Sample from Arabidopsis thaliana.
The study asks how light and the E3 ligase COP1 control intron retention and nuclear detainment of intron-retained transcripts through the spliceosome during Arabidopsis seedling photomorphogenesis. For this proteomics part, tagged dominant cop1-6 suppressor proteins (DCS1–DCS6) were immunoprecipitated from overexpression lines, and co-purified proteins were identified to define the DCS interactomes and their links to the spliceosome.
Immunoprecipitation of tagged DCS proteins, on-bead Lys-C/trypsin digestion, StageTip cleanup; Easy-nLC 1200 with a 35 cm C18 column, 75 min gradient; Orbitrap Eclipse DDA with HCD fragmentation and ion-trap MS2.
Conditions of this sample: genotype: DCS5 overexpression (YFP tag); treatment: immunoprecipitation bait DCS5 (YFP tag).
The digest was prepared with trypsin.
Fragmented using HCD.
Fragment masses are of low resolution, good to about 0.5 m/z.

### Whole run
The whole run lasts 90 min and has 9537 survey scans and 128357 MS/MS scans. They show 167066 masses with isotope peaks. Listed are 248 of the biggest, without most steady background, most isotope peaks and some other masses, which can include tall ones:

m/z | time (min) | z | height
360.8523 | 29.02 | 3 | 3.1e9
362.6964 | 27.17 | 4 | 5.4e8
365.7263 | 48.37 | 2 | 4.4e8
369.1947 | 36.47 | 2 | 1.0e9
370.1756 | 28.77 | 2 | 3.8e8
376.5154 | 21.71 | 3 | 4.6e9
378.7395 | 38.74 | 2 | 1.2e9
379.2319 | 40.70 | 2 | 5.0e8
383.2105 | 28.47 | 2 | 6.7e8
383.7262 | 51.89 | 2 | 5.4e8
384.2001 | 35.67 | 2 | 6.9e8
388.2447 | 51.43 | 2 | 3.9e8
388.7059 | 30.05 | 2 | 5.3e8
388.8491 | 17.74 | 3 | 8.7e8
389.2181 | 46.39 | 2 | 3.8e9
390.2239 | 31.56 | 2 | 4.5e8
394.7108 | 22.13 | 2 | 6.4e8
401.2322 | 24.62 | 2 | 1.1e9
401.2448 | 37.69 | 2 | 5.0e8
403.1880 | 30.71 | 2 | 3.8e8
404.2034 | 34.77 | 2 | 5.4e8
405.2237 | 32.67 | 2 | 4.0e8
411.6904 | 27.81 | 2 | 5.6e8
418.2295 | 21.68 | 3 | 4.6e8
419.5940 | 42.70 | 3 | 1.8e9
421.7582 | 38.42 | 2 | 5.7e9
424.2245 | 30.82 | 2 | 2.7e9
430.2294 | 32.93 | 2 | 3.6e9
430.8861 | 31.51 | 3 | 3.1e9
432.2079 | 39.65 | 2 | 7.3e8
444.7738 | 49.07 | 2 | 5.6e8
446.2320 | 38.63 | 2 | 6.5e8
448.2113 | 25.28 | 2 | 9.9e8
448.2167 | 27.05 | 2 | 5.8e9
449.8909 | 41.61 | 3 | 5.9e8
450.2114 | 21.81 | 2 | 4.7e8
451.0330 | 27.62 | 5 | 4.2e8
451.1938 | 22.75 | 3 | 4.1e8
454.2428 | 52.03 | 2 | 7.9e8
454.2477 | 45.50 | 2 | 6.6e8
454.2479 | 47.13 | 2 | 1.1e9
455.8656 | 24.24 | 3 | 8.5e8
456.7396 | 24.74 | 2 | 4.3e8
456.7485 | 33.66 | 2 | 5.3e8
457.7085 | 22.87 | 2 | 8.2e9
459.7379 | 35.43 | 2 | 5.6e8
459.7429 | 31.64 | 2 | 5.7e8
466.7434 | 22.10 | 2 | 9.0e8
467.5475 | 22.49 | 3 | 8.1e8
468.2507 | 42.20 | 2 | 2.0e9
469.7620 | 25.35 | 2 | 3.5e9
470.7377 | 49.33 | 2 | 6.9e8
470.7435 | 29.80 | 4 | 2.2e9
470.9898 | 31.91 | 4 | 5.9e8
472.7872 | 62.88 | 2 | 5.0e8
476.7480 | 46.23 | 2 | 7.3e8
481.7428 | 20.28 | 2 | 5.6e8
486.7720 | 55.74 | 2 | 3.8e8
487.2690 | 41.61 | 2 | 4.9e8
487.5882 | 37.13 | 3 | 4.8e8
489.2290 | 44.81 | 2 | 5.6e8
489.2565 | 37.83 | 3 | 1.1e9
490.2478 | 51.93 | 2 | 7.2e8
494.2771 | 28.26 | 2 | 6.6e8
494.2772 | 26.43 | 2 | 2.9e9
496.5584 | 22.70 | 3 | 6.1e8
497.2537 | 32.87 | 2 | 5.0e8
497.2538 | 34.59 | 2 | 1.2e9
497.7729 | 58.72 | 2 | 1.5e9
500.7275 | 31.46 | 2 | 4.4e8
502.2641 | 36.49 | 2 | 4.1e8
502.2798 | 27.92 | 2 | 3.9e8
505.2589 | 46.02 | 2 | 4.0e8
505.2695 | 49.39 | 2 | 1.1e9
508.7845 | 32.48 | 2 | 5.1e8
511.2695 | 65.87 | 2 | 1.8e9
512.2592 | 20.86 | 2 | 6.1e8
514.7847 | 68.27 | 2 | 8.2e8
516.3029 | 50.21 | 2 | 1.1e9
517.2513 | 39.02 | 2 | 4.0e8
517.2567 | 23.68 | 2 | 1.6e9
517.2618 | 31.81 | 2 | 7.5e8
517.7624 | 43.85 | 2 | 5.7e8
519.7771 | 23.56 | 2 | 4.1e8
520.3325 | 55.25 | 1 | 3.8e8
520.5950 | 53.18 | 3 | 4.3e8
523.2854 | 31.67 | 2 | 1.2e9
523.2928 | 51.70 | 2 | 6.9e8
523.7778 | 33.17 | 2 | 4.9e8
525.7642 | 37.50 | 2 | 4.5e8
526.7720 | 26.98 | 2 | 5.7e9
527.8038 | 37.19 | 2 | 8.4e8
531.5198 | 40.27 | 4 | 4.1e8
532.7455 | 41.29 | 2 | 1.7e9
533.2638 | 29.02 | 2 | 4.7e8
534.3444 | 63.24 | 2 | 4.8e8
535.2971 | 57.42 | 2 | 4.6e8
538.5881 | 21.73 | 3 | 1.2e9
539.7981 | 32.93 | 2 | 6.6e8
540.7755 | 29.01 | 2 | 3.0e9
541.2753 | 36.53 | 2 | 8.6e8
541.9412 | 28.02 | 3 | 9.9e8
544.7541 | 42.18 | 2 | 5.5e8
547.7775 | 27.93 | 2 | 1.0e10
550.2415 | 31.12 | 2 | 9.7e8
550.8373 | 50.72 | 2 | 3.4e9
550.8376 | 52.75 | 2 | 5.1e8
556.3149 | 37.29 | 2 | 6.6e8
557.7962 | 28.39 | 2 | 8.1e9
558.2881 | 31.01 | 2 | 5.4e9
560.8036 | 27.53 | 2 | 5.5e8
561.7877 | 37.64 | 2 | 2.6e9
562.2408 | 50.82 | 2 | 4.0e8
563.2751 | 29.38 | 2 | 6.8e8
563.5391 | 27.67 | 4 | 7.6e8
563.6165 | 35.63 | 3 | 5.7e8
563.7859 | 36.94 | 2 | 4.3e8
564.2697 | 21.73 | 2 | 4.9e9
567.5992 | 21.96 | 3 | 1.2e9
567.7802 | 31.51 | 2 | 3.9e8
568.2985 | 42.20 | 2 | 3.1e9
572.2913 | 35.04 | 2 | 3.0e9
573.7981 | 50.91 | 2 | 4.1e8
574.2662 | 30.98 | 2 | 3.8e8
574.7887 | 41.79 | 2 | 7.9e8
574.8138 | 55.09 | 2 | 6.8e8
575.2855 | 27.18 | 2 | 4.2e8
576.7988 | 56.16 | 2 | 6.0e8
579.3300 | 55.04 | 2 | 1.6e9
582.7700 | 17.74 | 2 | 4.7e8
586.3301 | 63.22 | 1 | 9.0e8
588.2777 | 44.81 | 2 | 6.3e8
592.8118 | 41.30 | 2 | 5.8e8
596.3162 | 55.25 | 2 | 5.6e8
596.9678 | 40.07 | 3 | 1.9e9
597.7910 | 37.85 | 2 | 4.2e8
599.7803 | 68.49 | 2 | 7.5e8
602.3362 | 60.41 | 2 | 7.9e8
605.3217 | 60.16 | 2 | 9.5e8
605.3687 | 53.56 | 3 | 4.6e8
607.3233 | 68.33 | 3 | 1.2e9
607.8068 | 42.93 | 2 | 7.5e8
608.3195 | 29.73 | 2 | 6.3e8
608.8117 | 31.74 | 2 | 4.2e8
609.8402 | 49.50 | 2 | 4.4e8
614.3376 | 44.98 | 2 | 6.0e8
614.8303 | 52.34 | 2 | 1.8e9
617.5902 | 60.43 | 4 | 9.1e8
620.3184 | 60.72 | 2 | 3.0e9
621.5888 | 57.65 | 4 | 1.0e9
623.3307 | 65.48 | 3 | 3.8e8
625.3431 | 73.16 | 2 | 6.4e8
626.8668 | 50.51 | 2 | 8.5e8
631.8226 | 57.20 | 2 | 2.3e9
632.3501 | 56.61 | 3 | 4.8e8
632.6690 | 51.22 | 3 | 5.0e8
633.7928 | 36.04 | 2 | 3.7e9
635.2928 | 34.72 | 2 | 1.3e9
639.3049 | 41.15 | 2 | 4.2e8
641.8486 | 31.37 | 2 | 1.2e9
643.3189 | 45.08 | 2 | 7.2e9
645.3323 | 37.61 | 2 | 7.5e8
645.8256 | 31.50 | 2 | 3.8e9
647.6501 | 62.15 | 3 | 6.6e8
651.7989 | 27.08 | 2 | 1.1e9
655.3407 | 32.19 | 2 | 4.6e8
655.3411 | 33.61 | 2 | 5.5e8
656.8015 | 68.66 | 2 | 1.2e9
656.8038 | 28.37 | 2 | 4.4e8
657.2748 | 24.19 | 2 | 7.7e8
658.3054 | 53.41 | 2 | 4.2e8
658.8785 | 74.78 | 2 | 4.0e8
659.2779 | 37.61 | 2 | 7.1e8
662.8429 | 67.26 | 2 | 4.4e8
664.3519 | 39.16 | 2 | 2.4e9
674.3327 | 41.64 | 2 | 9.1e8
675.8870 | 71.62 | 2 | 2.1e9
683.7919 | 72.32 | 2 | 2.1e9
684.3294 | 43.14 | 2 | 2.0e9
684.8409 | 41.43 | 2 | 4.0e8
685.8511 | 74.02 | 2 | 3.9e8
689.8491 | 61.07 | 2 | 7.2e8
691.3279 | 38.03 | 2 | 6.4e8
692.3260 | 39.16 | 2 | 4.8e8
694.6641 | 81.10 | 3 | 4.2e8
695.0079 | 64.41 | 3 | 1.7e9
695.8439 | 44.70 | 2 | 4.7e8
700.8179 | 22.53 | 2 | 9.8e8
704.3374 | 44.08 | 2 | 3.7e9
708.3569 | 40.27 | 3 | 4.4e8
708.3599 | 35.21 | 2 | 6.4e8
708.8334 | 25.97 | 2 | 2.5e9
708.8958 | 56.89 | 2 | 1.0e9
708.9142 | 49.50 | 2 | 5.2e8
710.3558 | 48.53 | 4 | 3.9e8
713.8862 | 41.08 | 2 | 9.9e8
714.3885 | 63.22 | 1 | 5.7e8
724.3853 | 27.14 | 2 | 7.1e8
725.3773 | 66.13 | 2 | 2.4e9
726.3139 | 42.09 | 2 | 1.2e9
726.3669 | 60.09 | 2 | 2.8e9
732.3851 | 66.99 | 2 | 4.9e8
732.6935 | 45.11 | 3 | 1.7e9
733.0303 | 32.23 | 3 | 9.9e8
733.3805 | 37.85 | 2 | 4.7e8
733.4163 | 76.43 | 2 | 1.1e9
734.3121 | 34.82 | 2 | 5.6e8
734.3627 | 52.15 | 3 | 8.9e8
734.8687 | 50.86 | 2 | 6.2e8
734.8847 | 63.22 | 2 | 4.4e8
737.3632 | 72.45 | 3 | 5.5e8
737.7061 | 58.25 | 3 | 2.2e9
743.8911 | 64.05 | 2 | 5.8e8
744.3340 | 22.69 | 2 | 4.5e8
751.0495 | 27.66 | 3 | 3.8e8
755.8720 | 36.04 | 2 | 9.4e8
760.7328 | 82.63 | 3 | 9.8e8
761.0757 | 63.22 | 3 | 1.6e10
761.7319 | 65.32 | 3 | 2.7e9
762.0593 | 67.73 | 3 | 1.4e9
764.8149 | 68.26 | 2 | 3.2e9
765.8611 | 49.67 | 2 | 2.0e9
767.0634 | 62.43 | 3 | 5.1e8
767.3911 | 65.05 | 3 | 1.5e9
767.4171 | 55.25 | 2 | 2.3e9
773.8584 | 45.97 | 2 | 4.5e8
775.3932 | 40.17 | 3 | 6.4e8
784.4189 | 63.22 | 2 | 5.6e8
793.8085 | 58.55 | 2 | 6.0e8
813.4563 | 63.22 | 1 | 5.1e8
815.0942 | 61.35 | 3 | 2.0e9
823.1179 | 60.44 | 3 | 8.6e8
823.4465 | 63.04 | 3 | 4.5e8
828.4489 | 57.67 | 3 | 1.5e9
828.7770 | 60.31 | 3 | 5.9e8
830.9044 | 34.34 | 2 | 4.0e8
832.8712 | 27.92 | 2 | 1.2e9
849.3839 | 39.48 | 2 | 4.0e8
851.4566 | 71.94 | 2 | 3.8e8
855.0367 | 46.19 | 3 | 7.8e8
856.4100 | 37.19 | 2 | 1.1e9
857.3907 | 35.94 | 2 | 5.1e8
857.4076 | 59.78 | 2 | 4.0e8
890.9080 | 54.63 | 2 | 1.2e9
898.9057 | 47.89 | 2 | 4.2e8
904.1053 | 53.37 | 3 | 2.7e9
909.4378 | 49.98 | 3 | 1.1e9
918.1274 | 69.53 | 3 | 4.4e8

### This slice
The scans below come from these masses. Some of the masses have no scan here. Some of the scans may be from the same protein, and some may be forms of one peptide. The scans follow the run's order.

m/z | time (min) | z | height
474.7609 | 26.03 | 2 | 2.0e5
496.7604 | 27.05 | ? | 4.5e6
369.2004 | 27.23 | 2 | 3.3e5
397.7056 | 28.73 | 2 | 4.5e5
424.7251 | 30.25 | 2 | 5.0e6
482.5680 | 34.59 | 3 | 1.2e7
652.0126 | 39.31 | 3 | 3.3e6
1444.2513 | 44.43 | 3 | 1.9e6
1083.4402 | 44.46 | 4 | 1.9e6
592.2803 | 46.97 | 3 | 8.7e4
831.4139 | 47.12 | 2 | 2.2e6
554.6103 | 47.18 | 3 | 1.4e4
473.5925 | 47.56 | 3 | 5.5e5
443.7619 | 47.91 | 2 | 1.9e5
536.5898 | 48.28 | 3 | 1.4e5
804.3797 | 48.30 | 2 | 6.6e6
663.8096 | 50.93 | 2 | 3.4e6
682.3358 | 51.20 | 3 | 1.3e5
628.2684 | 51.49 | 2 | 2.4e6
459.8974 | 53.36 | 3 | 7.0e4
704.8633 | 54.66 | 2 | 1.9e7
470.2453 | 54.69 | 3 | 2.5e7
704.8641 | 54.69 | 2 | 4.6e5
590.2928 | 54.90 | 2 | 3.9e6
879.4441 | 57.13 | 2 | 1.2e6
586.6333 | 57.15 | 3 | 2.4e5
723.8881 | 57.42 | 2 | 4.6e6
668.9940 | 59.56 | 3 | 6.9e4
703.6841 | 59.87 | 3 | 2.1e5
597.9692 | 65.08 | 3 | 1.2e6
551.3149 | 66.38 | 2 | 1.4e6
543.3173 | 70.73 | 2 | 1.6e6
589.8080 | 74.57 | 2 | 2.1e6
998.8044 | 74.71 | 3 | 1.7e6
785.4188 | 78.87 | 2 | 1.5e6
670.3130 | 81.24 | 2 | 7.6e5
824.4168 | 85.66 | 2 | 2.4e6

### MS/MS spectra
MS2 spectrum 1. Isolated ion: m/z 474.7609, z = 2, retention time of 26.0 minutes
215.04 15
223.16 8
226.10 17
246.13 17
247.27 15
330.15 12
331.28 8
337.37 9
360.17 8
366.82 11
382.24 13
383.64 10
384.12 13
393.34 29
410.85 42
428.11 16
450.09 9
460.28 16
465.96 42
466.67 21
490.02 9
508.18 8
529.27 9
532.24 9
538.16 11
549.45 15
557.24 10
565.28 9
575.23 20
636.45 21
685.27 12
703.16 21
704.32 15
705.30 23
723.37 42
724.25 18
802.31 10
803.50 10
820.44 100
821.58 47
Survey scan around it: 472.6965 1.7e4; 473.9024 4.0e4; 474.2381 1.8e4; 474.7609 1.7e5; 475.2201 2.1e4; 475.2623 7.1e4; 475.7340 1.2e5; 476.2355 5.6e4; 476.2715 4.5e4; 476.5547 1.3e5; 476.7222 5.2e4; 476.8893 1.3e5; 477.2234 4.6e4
Identified fragments:
b2 226.10
y2 246.13
b4 384.12
y3 393.34
y8²⁺ 410.85
prec-H2O²⁺ 465.96
y4 508.18
b6-H2O 538.16
y5 565.28
y6 636.45
b7-H2O 685.27
b7 703.16
y7-H2O 705.30
y7 723.37
y7+i 724.25
b8 802.31
y8 820.44
y8+i 821.58
First choice: KPSAGDFVK (0.99)

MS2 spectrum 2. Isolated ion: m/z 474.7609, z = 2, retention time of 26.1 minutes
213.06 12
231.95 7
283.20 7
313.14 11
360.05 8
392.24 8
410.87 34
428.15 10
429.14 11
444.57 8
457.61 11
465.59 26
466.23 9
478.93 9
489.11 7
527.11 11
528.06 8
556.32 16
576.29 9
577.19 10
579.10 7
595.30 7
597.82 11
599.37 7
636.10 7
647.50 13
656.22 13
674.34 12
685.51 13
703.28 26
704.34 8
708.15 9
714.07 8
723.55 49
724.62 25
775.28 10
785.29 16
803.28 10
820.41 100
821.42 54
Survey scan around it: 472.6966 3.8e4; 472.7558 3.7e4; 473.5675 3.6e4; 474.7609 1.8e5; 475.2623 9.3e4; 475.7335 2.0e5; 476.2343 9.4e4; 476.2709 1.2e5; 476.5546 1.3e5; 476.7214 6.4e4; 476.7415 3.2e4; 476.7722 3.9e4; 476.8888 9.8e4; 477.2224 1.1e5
Same precursor as scan 1 and at about the same time. Shared peaks include that scan's b7, y7, y8 and y8²⁺.
Identified fragments:
y5²⁺ 283.20
b3 313.14
y8²⁺ 410.87
prec-H2O²⁺ 465.59
b6 556.32
b7 703.28
b7+i 704.34
y7 723.55
y7+i 724.62
b8-NH3 785.29
y8 820.41
y8+i 821.42
First choice: KPSAGDFVK (0.99)

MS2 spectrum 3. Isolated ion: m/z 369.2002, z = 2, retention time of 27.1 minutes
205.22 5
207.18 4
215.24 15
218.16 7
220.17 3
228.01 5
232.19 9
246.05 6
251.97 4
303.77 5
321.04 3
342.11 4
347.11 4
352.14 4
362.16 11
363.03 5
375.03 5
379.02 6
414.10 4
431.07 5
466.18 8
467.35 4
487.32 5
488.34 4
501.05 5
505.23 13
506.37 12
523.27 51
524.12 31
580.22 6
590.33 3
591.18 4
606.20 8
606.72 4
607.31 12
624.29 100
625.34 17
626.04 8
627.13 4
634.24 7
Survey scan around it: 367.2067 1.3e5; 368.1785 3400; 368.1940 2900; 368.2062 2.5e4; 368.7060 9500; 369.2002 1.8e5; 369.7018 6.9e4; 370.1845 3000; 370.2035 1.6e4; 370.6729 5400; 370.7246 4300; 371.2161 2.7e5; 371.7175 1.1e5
Identified fragments:
b2 215.24
y2 232.19
y3-NH3 362.16
y4 466.18
y5-H2O 505.23
y5 523.27
y6-H2O 606.20
y6-NH3 607.31
y6 624.29
y6+i 625.34
First choice: ITGSFGR (0.99)

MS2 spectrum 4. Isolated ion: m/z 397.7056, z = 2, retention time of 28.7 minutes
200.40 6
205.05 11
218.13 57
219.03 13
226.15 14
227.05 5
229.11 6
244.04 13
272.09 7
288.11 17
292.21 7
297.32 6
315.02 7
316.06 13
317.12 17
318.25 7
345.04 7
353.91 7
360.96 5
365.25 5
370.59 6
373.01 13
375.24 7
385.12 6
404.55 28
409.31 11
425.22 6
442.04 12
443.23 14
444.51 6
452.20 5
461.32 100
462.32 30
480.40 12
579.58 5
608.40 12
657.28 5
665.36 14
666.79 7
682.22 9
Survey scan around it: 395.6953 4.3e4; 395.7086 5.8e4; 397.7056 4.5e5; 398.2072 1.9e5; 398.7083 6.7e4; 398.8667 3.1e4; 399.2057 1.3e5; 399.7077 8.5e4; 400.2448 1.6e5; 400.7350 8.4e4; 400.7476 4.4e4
Identified fragments:
y2 218.13
b3-H2O 316.06
y3 or b3-NH3 317.12
y5 461.32
y5+i 462.32
y6 608.40
y7 665.36
First choice: EGFGSVAK (0.98)

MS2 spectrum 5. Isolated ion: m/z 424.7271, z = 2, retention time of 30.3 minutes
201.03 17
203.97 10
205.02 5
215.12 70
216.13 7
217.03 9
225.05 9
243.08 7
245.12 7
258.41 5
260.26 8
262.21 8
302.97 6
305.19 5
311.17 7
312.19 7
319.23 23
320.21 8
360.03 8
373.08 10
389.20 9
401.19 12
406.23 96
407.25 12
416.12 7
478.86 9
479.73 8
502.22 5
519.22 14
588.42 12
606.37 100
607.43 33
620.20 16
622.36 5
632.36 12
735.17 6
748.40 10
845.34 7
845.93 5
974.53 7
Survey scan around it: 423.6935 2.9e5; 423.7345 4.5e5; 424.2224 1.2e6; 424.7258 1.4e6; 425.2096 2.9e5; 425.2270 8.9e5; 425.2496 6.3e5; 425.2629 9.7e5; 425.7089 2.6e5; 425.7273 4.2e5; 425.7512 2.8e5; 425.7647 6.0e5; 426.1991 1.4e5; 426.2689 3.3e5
Identified fragments:
y4²⁺ 203.97
a2 215.12
b2-H2O 225.05
b2 243.08
y2-NH3 245.12
y5²⁺ 260.26
y2 262.21
b3-H2O 312.19
y3 319.23
y4-NH3 389.20
y4 406.23
y4+i 407.25
y5 519.22
y6-H2O 588.42
y6 606.37
y6+i 607.43
First choice: EISLSGSR (0.99)

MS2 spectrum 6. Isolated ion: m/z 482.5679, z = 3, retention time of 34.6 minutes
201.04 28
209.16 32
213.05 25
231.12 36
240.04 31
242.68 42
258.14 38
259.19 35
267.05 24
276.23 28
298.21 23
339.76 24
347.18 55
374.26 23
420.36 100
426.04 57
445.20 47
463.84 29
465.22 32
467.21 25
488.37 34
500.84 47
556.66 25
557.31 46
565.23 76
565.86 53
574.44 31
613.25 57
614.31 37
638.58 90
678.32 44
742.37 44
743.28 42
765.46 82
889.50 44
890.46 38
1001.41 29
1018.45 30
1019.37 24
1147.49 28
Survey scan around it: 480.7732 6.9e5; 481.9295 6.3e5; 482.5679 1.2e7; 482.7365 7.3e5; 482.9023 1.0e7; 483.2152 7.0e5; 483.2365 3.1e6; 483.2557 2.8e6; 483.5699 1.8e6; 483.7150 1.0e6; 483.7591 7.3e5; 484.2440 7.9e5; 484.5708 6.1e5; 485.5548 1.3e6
Identified fragments:
y4²⁺ 242.68
y2 276.23
y3 347.18
y10³⁺ 426.04
y7²⁺ 445.20
y11³⁺ 463.84
y4-NH3 467.21
b5 557.31
y9²⁺ 574.44
y5 613.25
y10²⁺ 638.58
y6 742.37
y7 889.50
y8-NH3 1001.41
y8 1018.45
y8+i 1019.37
y9 1147.49
First choice: GLKEEFEEHAEK (0.99)

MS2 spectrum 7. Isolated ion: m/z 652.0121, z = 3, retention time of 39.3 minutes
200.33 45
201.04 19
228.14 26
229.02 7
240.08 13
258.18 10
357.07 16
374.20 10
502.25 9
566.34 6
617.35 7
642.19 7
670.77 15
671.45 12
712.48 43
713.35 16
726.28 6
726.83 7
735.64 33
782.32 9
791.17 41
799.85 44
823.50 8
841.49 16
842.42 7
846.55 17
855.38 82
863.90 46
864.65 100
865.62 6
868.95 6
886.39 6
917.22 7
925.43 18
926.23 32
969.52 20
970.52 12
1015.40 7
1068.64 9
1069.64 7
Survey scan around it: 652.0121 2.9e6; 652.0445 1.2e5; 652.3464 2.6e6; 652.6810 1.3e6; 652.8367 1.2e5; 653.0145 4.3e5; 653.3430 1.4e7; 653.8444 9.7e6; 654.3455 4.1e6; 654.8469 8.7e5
Identified fragments:
b2 228.14
b3 or y9³⁺ 357.07
y3 374.20
y4 502.25
y11²⁺ 642.19
y12²⁺ or b12²⁺ 670.77
y6 712.48
y6+i 713.35
y13²⁺ 735.64
b14-NH3²⁺ or b14-H2O²⁺ 782.32
b14²⁺ 791.17
y14²⁺ 799.85
y7-H2O 823.50
y7 841.49
y7+i 842.42
y15²⁺ 863.90
b8 886.39
y8 969.52
y8+i 970.52
y9 1068.64
y9+i 1069.64
First choice: NIEQEGNTVKEPIQNIK (0.99)

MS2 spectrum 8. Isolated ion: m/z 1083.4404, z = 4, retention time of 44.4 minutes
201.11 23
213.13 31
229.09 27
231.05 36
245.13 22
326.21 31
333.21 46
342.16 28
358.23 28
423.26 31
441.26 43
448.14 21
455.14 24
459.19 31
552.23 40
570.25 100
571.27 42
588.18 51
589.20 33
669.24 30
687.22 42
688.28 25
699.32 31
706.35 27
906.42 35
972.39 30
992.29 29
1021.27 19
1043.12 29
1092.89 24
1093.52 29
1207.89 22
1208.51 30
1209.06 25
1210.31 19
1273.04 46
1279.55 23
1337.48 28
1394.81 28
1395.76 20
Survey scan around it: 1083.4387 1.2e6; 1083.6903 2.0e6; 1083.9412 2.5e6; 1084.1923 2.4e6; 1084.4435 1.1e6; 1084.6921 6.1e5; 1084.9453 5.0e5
Identified fragments:
a2 201.11
b2 229.09
y3 333.21
b3 358.23
b4-H2O 441.26
y4 448.14
b4 459.19
b5-H2O 570.25
b5-H2O+i 571.27
b5 588.18
b6-H2O 669.24
b6 687.22
y6 706.35
y8 906.42
y17²⁺ 992.29
y9 1021.27
y19²⁺ 1092.89
y21²⁺ 1207.89
y11 1279.55
y23²⁺ 1337.48
y24²⁺ 1394.81
First choice: EVETEVPVEEDESADEETETTSTEEEKEEDAEEEDGEK (0.90)

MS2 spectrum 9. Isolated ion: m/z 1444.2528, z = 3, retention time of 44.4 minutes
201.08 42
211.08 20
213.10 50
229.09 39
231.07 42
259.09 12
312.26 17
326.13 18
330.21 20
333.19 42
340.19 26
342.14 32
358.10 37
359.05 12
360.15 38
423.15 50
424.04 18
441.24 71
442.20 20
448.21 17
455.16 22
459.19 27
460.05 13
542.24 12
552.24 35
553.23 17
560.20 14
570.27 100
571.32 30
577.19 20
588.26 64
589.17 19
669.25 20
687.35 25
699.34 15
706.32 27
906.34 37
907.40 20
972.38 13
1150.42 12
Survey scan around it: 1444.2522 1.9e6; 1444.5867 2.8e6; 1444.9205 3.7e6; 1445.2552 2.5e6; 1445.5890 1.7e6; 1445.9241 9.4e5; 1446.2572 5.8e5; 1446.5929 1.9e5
The same neutral mass as scan 8, at another charge and at about the same time. Recurring here: scan 8's b3, b4, b5, b6, y3, y4, y6 and y8.
Identified fragments:
a2 201.08
b2-H2O 211.08
b2 229.09
y2-NH3 259.09
a3 330.21
y3 333.19
b3-H2O 340.19
b3 358.10
b3+i 359.05
b4-H2O 441.24
b4-H2O+i 442.20
y4 448.21
b4 459.19
y5-NH3 560.20
b5-H2O 570.27
b5-H2O+i 571.32
y5 577.19
b5 588.26
b5+i 589.17
b6-H2O 669.25
b6 687.35
y6 706.32
y8 906.34
y8+i 907.40
y10 1150.42
First choice: EVETEVPVEEDESADEETETTSTEEEKEEDAEEEDGEK (0.90)

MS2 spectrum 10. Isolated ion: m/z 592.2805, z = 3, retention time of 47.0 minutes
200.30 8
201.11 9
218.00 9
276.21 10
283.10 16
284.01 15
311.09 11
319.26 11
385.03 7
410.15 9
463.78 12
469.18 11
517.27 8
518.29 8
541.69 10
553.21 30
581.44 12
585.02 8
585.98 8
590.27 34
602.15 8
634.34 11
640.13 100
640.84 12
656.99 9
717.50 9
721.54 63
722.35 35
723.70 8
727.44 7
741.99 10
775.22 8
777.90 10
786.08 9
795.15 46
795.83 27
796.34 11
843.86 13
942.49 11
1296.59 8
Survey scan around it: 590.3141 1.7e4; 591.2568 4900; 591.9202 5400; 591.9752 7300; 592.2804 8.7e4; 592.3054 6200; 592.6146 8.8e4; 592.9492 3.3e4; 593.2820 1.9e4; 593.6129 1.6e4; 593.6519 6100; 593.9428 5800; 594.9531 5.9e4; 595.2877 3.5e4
Identified fragments:
y2-H2O 200.30
y2-NH3 201.11
y2 218.00
y3 319.26
y8²⁺ 463.78
a4 469.18
y9²⁺ 541.69
y5 553.21
y10-H2O²⁺ 581.44
y10²⁺ 590.27
y11²⁺ 640.13
y12²⁺ 721.54
y13-H2O²⁺ 786.08
y13²⁺ 795.15
First choice: GEFYVPRDEEFSTAK (0.99)

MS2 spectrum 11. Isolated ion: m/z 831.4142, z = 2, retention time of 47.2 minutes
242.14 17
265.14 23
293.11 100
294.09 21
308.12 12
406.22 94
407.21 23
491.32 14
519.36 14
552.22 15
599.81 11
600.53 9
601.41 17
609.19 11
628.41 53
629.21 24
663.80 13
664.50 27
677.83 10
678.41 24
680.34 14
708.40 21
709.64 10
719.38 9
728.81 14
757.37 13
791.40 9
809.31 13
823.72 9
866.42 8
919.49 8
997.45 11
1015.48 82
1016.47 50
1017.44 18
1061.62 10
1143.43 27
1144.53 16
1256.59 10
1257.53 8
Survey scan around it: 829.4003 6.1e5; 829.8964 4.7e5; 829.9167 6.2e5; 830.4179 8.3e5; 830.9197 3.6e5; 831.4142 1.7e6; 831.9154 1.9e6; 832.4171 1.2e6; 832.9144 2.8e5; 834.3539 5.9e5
Identified fragments:
a2 265.14
b2 293.11
y3 308.12
b3 406.22
y4 407.21
a4 491.32
b4 519.36
b10²⁺ 599.81
y6 601.41
b11²⁺ 628.41
b12²⁺ 677.83
y10-H2O 997.45
y10 1015.48
y10+i 1016.47
b9 1061.62
y11 1143.43
y11+i 1144.53
y12 1256.59
y12+i 1257.53
First choice: YELLKPTSEHGVTGM (0.99)

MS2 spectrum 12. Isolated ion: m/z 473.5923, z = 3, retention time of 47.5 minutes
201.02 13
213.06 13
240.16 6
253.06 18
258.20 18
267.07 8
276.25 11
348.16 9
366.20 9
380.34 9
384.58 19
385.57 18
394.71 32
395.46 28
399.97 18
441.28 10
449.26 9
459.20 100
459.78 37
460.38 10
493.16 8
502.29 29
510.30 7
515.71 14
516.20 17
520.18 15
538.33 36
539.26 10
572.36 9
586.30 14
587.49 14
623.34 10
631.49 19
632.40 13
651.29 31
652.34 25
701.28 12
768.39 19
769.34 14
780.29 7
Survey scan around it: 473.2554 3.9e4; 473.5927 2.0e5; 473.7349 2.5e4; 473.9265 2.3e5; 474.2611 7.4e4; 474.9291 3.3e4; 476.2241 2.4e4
Identified fragments:
b2 253.06
y2 276.25
b3-H2O 348.16
b3 366.20
b7²⁺ 394.71
y7²⁺ 441.28
b8²⁺ 459.20
y4 502.29
a5 510.30
b9²⁺ 516.20
b5-H2O 520.18
b5 538.33
b5+i 539.26
b10²⁺ 572.36
y5 631.49
b6 651.29
y6 768.39
First choice: HDLTAIHEILEK (0.99)

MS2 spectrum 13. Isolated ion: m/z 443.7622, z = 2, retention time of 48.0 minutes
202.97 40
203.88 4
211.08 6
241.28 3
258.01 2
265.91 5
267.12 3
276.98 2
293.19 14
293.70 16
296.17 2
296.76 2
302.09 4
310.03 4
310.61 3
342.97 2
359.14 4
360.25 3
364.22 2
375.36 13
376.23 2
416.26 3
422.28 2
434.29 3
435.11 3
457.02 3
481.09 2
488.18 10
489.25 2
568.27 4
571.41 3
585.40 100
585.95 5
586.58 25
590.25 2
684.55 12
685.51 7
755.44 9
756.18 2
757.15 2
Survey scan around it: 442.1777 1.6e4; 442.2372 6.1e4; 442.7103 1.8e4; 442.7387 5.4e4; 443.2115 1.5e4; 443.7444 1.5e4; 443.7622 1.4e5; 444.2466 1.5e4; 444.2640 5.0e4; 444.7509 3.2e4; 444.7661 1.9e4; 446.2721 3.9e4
Identified fragments:
b2 202.97
y5²⁺ 293.19
b3 302.09
y3 375.36
y3+i 376.23
y4 488.18
y4+i 489.25
y5-NH3 568.27
y5 585.40
y6 684.55
y7 755.44
First choice: MAVPLVTR (0.99)

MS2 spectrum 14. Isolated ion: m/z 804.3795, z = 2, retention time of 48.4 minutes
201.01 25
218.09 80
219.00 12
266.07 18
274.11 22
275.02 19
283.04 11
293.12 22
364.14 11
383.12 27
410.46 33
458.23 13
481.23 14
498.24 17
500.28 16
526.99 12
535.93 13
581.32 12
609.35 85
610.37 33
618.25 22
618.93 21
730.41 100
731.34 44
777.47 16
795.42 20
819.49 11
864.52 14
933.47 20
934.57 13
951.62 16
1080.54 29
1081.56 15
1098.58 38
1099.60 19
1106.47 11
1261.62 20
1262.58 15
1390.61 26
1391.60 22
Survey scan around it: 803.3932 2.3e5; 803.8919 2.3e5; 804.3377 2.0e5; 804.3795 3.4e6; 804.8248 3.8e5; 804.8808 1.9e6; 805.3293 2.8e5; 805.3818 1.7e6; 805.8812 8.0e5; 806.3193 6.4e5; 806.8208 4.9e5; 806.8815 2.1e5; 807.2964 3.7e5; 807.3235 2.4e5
Identified fragments:
y2-NH3 201.01
y2 218.09
b4 481.23
a5 581.32
b5 609.35
b5+i 610.37
b7 777.47
prec-H2O²⁺ 795.42
b8 864.52
b9-H2O 933.47
b9-H2O+i 934.57
b9 951.62
b10-H2O 1080.54
b10 1098.58
b10+i 1099.60
b11 1261.62
b11+i 1262.58
b12 1390.61
b12+i 1391.60
First choice: VMIHQPASSFYEAQ (0.99)

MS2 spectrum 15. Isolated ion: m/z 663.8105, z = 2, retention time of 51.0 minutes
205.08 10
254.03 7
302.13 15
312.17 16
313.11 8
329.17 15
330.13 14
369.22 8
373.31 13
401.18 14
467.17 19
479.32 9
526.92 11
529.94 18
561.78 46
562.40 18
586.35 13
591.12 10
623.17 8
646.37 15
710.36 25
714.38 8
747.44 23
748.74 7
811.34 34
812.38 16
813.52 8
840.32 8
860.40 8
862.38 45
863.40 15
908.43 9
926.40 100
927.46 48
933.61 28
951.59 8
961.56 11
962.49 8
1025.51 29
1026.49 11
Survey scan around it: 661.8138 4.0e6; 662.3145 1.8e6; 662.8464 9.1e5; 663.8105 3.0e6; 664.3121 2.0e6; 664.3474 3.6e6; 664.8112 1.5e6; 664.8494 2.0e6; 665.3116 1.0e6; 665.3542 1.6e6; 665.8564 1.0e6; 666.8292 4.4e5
Identified fragments:
b2 205.08
b3 302.13
y2 313.11
b4 401.18
y4 467.17
b9²⁺ 479.32
y10²⁺ 561.78
y5 623.17
y6 710.36
y7 811.34
y7+i 812.38
b8 860.40
y8 926.40
y8+i 927.46
y9 1025.51
y9+i 1026.49
First choice: FGPVDTSRPGM(+15.99)F (0.99)

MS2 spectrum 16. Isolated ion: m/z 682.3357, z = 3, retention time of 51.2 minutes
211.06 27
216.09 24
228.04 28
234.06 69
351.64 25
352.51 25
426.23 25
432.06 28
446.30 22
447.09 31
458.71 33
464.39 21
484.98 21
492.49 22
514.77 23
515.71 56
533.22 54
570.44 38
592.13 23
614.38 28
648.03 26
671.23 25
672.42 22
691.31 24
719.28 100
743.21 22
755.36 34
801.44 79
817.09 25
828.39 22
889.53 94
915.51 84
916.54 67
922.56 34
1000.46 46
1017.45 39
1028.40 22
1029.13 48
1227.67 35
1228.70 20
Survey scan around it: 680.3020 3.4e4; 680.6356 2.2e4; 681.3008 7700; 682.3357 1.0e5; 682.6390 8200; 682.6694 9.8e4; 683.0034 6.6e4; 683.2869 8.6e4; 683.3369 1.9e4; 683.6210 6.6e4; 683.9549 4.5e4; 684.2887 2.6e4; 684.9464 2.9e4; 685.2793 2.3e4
Identified fragments:
y2-H2O 216.09
y2 234.06
y4 446.30
b8²⁺ 458.71
b9²⁺ 514.77
y5 533.22
y6 719.28
b7 801.44
y8 889.53
b8 915.51
y9 1017.45
b9 1028.40
b11 1227.67
b11+i 1228.70
First choice: SLREEGENLQAVWSPDSK (0.99)

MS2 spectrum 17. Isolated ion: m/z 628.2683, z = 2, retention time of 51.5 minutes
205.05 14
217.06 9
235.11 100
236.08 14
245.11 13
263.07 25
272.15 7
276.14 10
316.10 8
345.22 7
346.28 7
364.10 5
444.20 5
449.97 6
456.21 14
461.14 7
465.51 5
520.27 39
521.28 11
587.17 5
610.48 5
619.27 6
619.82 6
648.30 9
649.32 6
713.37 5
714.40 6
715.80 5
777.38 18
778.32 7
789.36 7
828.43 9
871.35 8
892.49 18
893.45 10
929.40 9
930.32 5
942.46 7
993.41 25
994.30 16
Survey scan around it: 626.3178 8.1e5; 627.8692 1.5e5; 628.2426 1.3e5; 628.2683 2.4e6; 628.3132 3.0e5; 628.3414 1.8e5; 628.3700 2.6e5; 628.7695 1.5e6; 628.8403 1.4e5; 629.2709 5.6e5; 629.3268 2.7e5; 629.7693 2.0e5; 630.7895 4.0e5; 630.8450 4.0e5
Identified fragments:
y1 205.05
a2 235.11
b2-H2O 245.11
b2 263.07
y2 276.14
b3-H2O 346.28
b3 364.10
b4-H2O 461.14
y4 520.27
y4+i 521.28
prec-H2O²⁺ 619.27
y5 648.30
y6 777.38
y6+i 778.32
y7 892.49
y7+i 893.45
y8 993.41
y8+i 994.30
First choice: DFTDEKPM(+15.99)AW (0.99)

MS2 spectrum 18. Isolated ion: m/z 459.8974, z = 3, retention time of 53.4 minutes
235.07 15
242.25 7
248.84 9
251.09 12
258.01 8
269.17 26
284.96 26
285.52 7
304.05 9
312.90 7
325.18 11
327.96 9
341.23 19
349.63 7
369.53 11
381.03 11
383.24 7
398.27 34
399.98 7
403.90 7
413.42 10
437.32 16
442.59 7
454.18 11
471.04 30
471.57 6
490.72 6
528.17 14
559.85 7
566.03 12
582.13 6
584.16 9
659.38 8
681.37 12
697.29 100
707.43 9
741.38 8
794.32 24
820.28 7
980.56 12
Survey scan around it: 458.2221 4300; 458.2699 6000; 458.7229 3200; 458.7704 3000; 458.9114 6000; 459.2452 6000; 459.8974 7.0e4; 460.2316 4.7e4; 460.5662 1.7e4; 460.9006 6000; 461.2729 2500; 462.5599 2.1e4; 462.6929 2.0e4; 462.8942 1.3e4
Identified fragments:
y2-H2O 251.09
y2 269.17
y6²⁺ 341.23
b6²⁺ 349.63
b3 398.27
y8²⁺ 442.59
y4 471.04
y9²⁺ 490.72
b5 582.13
y5 584.16
y6 681.37
b6 697.29
b7 794.32
y9 980.56
First choice: IFHPSDPLSDLH (0.99)

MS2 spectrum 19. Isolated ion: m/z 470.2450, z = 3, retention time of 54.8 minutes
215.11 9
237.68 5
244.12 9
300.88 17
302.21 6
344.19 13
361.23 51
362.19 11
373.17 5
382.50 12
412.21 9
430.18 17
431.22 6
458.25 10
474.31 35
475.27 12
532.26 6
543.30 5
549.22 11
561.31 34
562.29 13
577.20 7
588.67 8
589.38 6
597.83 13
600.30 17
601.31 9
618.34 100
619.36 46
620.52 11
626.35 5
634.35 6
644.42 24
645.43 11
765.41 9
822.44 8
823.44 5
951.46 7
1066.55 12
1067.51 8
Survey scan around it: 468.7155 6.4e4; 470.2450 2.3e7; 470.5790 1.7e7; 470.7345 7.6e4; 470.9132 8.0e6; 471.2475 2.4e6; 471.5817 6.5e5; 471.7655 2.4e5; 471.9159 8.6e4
Identified fragments:
b2 215.11
y3²⁺ 237.68
y2-NH3 344.19
y2 361.23
y2+i 362.19
y7²⁺ 412.21
b4 458.25
y3 474.31
y3+i 475.27
y4-H2O 543.30
y4 561.31
y4+i 562.29
y10²⁺ 597.83
y5-H2O 600.30
y5 618.34
y5+i 619.36
b6-H2O 626.35
b6 644.42
b6+i 645.43
y6 765.41
y7 822.44
y7+i 823.44
y8 951.46
y9 1066.55
y9+i 1067.51
First choice: TIKDEGFGSLWR (0.99)

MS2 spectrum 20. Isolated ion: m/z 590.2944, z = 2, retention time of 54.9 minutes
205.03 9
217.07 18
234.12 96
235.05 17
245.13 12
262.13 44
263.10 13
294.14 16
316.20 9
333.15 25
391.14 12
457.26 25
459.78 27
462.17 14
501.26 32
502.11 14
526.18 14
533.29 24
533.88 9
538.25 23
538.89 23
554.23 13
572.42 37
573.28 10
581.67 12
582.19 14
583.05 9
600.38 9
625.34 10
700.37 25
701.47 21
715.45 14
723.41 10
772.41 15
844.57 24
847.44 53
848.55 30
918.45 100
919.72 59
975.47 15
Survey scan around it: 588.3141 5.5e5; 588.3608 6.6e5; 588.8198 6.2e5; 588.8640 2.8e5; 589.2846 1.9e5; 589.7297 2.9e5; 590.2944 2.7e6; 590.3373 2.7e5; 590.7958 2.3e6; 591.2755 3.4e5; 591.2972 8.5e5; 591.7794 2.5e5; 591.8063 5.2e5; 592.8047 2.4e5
Identified fragments:
a2 234.12
b2-NH3 245.13
b2 262.13
y2 294.14
b3-NH3 316.20
b3 333.15
y3 457.26
y7²⁺ 459.78
b4-H2O 462.17
y8²⁺ 533.29
y4-H2O 554.23
y4 572.42
y4+i 573.28
y5 700.37
b6 723.41
y6 847.44
y6+i 848.55
y7 918.45
First choice: NFAFKDYFK (0.99)

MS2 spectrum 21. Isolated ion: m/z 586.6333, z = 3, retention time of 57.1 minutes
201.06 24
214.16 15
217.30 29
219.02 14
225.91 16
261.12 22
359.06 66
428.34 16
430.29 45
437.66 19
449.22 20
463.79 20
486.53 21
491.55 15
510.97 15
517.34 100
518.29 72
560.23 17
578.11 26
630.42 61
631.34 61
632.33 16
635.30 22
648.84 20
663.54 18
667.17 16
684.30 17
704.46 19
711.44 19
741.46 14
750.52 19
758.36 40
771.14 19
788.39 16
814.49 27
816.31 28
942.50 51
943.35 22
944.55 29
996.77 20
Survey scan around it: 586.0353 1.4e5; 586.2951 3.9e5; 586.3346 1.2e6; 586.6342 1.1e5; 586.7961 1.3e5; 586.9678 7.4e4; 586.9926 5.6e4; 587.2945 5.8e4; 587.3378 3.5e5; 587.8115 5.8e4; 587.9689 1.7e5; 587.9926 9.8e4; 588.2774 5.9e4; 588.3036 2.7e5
Identified fragments:
y3 or b3 359.06
y4 430.29
y5 517.34
y6 630.42
b6-NH3 684.30
y7-NH3 741.46
y7 758.36
b7 816.31
y9 942.50
y9+i 943.35
First choice: LMNVNEDPSQLSAIAR (0.90)

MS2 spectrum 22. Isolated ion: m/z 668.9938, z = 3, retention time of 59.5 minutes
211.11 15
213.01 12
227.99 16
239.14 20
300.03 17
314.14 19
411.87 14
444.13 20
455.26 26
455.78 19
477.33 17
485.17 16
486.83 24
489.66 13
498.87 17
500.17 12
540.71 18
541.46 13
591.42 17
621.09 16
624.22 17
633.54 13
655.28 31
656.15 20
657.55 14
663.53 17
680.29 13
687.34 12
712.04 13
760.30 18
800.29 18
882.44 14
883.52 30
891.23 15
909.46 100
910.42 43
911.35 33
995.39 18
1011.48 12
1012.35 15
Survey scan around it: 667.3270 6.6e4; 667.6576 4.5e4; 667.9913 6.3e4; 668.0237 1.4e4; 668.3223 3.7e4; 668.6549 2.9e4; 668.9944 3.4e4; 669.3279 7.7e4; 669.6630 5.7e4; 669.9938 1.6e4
Identified fragments:
a2 211.11
b2 239.14
y9²⁺ 455.26
b4 485.17
b6 655.28
y7-NH3 680.29
b8 882.44
y17²⁺ 883.52
y9 909.46
y9+i 910.42
b9 995.39
First choice: THVM(+15.99)GILNLTPDSFSDGGK (0.75)

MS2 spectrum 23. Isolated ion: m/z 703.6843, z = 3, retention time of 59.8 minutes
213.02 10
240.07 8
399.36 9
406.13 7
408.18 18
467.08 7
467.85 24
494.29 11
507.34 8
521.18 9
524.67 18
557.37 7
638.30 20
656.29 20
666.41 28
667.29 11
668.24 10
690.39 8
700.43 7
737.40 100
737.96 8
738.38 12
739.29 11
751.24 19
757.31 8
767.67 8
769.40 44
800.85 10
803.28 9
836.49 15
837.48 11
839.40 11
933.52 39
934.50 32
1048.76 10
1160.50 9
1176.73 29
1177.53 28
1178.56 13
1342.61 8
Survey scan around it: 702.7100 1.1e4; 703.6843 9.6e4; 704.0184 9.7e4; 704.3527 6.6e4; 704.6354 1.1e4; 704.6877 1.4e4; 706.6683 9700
Identified fragments:
b2-H2O 240.07
y3-NH3 406.13
y4-NH3 521.18
y10²⁺ 524.67
b5 557.37
b6-H2O 638.30
b6 656.29
y6 666.41
y6+i 667.29
y7 737.40
b14²⁺ 751.24
b7 769.40
y8 836.49
y9 933.52
y10 1048.76
y11-NH3 1160.50
b10 1176.73
First choice: EKGIEVIYEDPVAGADFEK (0.99)

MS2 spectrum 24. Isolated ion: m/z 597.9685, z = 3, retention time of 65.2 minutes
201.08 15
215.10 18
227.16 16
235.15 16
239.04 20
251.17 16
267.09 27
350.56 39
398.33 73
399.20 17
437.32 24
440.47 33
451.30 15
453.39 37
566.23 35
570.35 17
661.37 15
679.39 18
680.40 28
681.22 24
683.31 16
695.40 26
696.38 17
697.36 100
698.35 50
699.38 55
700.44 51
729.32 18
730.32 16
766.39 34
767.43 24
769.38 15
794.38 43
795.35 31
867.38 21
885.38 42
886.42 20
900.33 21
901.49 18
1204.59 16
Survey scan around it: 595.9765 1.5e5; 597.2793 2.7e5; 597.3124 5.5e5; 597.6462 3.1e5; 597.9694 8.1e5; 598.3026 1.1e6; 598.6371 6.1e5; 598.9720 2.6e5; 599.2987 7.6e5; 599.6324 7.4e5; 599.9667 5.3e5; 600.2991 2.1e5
Against scan 18, the neutral mass is about 414.21 Da heavier. Shared peaks include that scan's b3, b6 and b7. Shifted by that mass: that scan's y2 to 683.31 (y6 here), y4 to 885.38 (y8 here).
Identified fragments:
b3 398.33
b3+i 399.20
y5 570.35
b6-H2O 679.39
b12²⁺ 680.40
y6 683.31
b6 697.36
b6+i 698.35
y14²⁺ 766.39
b7 794.38
y8 885.38
y8+i 886.42
b11-H2O 1204.59
First choice: IFHPSDPLSDLHLEAT (0.99)

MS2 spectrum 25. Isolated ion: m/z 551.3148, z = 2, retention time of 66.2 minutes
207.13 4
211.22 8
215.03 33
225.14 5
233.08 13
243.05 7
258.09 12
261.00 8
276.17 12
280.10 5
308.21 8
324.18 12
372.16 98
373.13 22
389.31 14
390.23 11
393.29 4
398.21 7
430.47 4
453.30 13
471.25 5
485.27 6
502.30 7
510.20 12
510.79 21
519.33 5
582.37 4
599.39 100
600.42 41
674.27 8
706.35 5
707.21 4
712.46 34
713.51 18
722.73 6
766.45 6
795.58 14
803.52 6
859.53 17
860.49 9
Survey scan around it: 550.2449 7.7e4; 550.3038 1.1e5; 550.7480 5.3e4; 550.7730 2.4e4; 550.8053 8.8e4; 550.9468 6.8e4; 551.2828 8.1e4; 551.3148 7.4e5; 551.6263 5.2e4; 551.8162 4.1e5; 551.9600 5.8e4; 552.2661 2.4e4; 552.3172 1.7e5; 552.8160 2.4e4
Identified fragments:
a2 215.03
b2-H2O 225.14
y2-H2O 258.09
y2 276.17
b3-H2O 372.16
b3-H2O+i 373.13
y3 389.31
b3 390.23
y7²⁺ 430.47
y4 502.30
y5 599.39
y6 712.46
y7 859.53
y7+i 860.49
First choice: ELM(+15.99)LPLLEK (0.99)

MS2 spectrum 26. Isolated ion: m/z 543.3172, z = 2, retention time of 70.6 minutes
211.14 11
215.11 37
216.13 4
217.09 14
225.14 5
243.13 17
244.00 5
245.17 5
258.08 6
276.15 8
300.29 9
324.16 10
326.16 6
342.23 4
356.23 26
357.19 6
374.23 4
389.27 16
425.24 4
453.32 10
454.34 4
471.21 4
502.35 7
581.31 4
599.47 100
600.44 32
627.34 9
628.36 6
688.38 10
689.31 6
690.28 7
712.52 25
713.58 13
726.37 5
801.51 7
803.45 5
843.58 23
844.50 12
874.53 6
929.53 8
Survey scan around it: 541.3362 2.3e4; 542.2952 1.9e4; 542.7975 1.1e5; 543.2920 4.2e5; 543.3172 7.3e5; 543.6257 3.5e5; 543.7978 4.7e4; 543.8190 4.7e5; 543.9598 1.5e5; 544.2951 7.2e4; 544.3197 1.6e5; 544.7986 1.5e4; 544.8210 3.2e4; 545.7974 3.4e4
Relative to scan 25, the neutral mass is about 16.00 Da lighter. The peaks in common include scan 25's y2, y3, y4, y5 and y6. Shifted by that mass: that scan's b3 to 374.23, y7 to 843.58.
Identified fragments:
a2 215.11
b2-H2O 225.14
b2 243.13
y2-H2O 258.08
y2 276.15
y5²⁺ 300.29
b3-H2O 356.23
b3 374.23
y3 389.27
y4 502.35
y5-H2O 581.31
y5 599.47
y5+i 600.44
y6 712.52
y6+i 713.58
y7 843.58
y7+i 844.50
First choice: ELMLPLLEK (0.99)

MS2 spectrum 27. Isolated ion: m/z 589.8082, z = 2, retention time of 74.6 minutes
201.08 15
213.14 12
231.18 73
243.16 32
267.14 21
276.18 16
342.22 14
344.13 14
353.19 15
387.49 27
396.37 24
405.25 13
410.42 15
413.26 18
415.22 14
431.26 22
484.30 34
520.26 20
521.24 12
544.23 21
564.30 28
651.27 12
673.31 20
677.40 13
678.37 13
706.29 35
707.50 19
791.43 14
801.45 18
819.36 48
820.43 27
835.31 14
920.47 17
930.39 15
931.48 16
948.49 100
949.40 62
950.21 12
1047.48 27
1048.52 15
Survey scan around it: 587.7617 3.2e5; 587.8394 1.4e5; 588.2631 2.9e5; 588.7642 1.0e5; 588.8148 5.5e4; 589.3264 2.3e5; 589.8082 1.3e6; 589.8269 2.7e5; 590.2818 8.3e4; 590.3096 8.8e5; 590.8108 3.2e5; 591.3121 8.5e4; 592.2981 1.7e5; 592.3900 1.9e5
Identified fragments:
b2-H2O or y2-H2O 213.14
y2 or b2 231.18
b3 344.13
y4 405.25
y8 835.31
a9 920.47
b9-H2O 930.39
b9-NH3 or y9-NH3 931.48
y9 948.49
y9+i 949.40
b10 1047.48
b10+i 1048.52
First choice: VMIQSTNSSVL (0.85); QTLKSDQETK via the M+1 peak (0.10)
The fragments do not clearly separate these candidates.

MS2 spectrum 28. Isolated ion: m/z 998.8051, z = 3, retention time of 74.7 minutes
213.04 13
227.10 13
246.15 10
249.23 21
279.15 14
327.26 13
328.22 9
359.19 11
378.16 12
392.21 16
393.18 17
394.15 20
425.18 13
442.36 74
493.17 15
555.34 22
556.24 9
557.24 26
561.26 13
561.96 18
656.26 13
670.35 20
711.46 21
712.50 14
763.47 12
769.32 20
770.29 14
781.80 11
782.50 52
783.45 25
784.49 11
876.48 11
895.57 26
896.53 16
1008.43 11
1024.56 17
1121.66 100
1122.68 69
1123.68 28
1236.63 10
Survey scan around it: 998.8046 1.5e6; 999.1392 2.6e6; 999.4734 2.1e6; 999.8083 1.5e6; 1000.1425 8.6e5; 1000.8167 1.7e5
Identified fragments:
y3 246.15
a2 249.23
y4 359.19
b3 392.21
y6 555.34
y6+i 556.24
y11²⁺ 561.26
b5 670.35
y7 711.46
b6 769.32
y15²⁺ 781.80
y8 782.50
y8+i 783.45
y9 895.57
y9+i 896.53
y10 1024.56
y11 1121.66
y11+i 1122.68
y12 1236.63
First choice: IYDYDVYNDVGDPDNDPELARPVIGGL (0.99)

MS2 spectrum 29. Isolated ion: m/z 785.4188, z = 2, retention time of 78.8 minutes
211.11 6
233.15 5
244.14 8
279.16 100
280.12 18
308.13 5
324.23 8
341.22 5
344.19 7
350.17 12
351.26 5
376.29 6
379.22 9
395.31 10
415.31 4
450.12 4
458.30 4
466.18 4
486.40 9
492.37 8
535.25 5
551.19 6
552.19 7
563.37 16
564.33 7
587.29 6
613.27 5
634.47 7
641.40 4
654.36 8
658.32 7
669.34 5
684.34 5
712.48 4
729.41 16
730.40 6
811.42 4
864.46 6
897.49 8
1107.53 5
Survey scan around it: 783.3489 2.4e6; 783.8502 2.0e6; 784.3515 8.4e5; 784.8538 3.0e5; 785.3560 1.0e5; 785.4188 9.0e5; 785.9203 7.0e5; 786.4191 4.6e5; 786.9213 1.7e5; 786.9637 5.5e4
Identified fragments:
b2 244.14
y2 279.16
b3-NH3 324.23
b3 341.22
y3 350.17
b5 587.29
b6-NH3 641.40
b6 658.32
b7-NH3 712.48
b7 729.41
b7+i 730.40
b9 897.49
b11 1107.53
First choice: NEPVFAAPAPIIAPY (0.99)

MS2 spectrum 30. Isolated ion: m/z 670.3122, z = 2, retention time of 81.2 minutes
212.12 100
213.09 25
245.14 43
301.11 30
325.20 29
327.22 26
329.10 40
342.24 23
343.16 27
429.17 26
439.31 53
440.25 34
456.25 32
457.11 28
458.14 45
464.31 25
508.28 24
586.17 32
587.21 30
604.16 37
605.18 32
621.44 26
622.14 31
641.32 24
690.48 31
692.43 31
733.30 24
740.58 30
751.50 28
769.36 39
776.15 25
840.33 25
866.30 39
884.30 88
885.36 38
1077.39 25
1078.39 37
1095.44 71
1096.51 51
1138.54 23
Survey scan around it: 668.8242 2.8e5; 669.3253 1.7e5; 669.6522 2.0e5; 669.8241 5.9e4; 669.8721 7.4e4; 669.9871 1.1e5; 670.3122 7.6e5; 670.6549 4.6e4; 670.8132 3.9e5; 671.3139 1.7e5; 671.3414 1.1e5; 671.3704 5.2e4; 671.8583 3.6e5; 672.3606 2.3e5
Identified fragments:
y2 245.14
b4 301.11
y3-NH3 342.24
y4 456.25
b7-H2O 604.16
b7 622.14
b8 769.36
b9-H2O 866.30
b9 884.30
b9+i 885.36
b11-H2O 1077.39
b11-NH3 1078.39
b11 1095.44
y10 1096.51
First choice: DGAGSSFFDPNIL (0.99)

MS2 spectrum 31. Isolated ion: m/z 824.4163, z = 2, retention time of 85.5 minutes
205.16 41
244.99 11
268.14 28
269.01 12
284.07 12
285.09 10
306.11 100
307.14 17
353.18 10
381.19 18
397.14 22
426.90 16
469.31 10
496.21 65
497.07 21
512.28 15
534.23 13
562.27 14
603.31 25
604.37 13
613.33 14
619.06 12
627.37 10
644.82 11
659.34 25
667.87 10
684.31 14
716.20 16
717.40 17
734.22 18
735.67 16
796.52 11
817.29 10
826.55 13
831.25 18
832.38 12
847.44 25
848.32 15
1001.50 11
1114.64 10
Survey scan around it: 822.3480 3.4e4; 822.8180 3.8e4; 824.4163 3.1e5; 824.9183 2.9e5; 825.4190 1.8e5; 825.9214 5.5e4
Identified fragments:
y1 205.16
y2 306.11
b4 397.14
b5 496.21
b5+i 497.07
y5 619.06
b6 659.34
b7 716.20
y7 817.29
b8 831.25
b8+i 832.38
First choice: LDPAVYGDPTSLITW (0.99)

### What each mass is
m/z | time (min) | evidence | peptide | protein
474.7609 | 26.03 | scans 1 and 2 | KPSAGDFVK | VPS9A
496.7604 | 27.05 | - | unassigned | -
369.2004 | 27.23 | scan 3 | ITGSFGR | glycerophosphodiester phosphodiesterase (A0A7G2E4L5)
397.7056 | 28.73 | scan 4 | EGFGSVAK | RCF3
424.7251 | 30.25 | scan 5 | EISLSGSR | MVD1 (or a close relative)
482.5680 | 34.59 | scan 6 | GLKEEFEEHAEK | ACBP6
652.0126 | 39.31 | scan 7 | NIEQEGNTVKEPIQNIK | LOX2
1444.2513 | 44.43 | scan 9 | EVETEVPVEEDESADEETETTSTEEEKEEDAEEEDGEK | HSP90-7
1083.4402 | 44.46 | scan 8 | EVETEVPVEEDESADEETETTSTEEEKEEDAEEEDGEK | HSP90-7
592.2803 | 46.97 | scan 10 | GEFYVPRDEEFSTAK | LOX2
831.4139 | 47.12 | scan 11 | YELLKPTSEHGVTGM | LOX2
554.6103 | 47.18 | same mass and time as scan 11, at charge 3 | YELLKPTSEHGVTGM | LOX2
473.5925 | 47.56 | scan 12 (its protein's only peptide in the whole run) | HDLTAIHEILEK | BSK5 (rests on one peptide)
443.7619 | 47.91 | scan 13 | MAVPLVTR | RCF3
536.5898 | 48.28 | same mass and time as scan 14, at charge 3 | VMIHQPASSFYEAQ | clpP1
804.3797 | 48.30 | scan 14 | VMIHQPASSFYEAQ | clpP1
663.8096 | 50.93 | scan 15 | FGPVDTSRPGM(+15.99)F | ACBP6
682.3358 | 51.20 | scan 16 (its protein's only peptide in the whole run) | SLREEGENLQAVWSPDSK | hypothetical protein (A0A7G2EUI3) (rests on one peptide)
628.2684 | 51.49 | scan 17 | DFTDEKPM(+15.99)AW | HSP90-7
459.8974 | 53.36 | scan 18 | IFHPSDPLSDLH | Transcription regulator (A0A178WMX0)
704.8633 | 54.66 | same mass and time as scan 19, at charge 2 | TIKDEGFGSLWR | AAC1
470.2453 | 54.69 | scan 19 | TIKDEGFGSLWR | AAC1
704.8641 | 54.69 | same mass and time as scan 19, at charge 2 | TIKDEGFGSLWR | AAC1
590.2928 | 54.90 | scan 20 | NFAFKDYFK | AAC1 (or a close relative)
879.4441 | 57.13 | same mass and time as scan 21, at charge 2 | LMNVNEDPSQLSAIAR | MVD1
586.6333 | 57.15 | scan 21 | LMNVNEDPSQLSAIAR | MVD1
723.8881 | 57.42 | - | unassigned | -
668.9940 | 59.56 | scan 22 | THVM(+15.99)GILNLTPDSFSDGGK (uncertain) | MitHPPK/DHPS, if the peptide is right
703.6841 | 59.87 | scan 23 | EKGIEVIYEDPVAGADFEK | MDAR5
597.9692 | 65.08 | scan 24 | IFHPSDPLSDLHLEAT | Transcription regulator (A0A178WMX0)
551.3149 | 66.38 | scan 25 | ELM(+15.99)LPLLEK | NAD(P)-binding Rossmann-fold superfamily protein (Q9SZ91)
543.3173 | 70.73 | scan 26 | ELMLPLLEK | NAD(P)-binding Rossmann-fold superfamily protein (Q9SZ91)
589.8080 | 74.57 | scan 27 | VMIQSTNSSVL | glycerophosphodiester phosphodiesterase (A0A7G2E4L5) (or a close relative)
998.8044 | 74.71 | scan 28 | IYDYDVYNDVGDPDNDPELARPVIGGL | LOX2
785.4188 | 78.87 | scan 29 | NEPVFAAPAPIIAPY | BCA1
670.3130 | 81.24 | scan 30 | DGAGSSFFDPNIL | Transcription regulator (A0A178WMX0)
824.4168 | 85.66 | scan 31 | LDPAVYGDPTSLITW | LOX2

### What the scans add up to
- Scans 3 and 27: 2 peptides of glycerophosphodiester phosphodiesterase (AT9943_LOCUS4816, A0A7G2E4L5). These scans cover residues 222-228 and 1621-1631 of its 2050 residues. 1 of the peptides could also come from a close relative.
- Scans 4 and 13: 2 peptides of RNA-binding KH domain-containing protein RCF3 (RCF3, Q8W4B1). These scans cover residues 545-552 and 569-576 of its 652 residues.
- Scans 5 and 21: 2 peptides of Diphosphomevalonate decarboxylase MVD1, peroxisomal (MVD1, O23722). These scans cover residues 71-78 and 143-158 of its 412 residues. 1 of the peptides could also come from a close relative.
- Scans 6 and 15: 2 peptides of Acyl-CoA-binding domain-containing protein 6 (ACBP6, P57752). These scans cover residues 2-13 and 38-49 of its 92 residues.
- Scans 7, 10, 11, 28 and 31: 5 peptides of Lipoxygenase 2, chloroplastic (LOX2, P38418). These scans cover residues 58-74, 240-266, 293-307, 425-439 and 874-888 of its 896 residues.
- Scans 8, 9 and 17: 2 peptides of Endoplasmin homolog (HSP90-7, Q9STX5). These scans cover residues 287-324 and 370-379 of its 823 residues.
- Scans 18, 24 and 30: 3 peptides of Transcription regulator (AXX17_At1g01200, A0A178WMX0). These scans cover residues 597-612 and 1431-1443 of its 2378 residues.
- Scans 19 and 20: 2 peptides of ADP,ATP carrier protein 1, mitochondrial (AAC1, P31167). These scans cover residues 134-145 and 161-169 of its 381 residues. 1 of the peptides could also come from a close relative.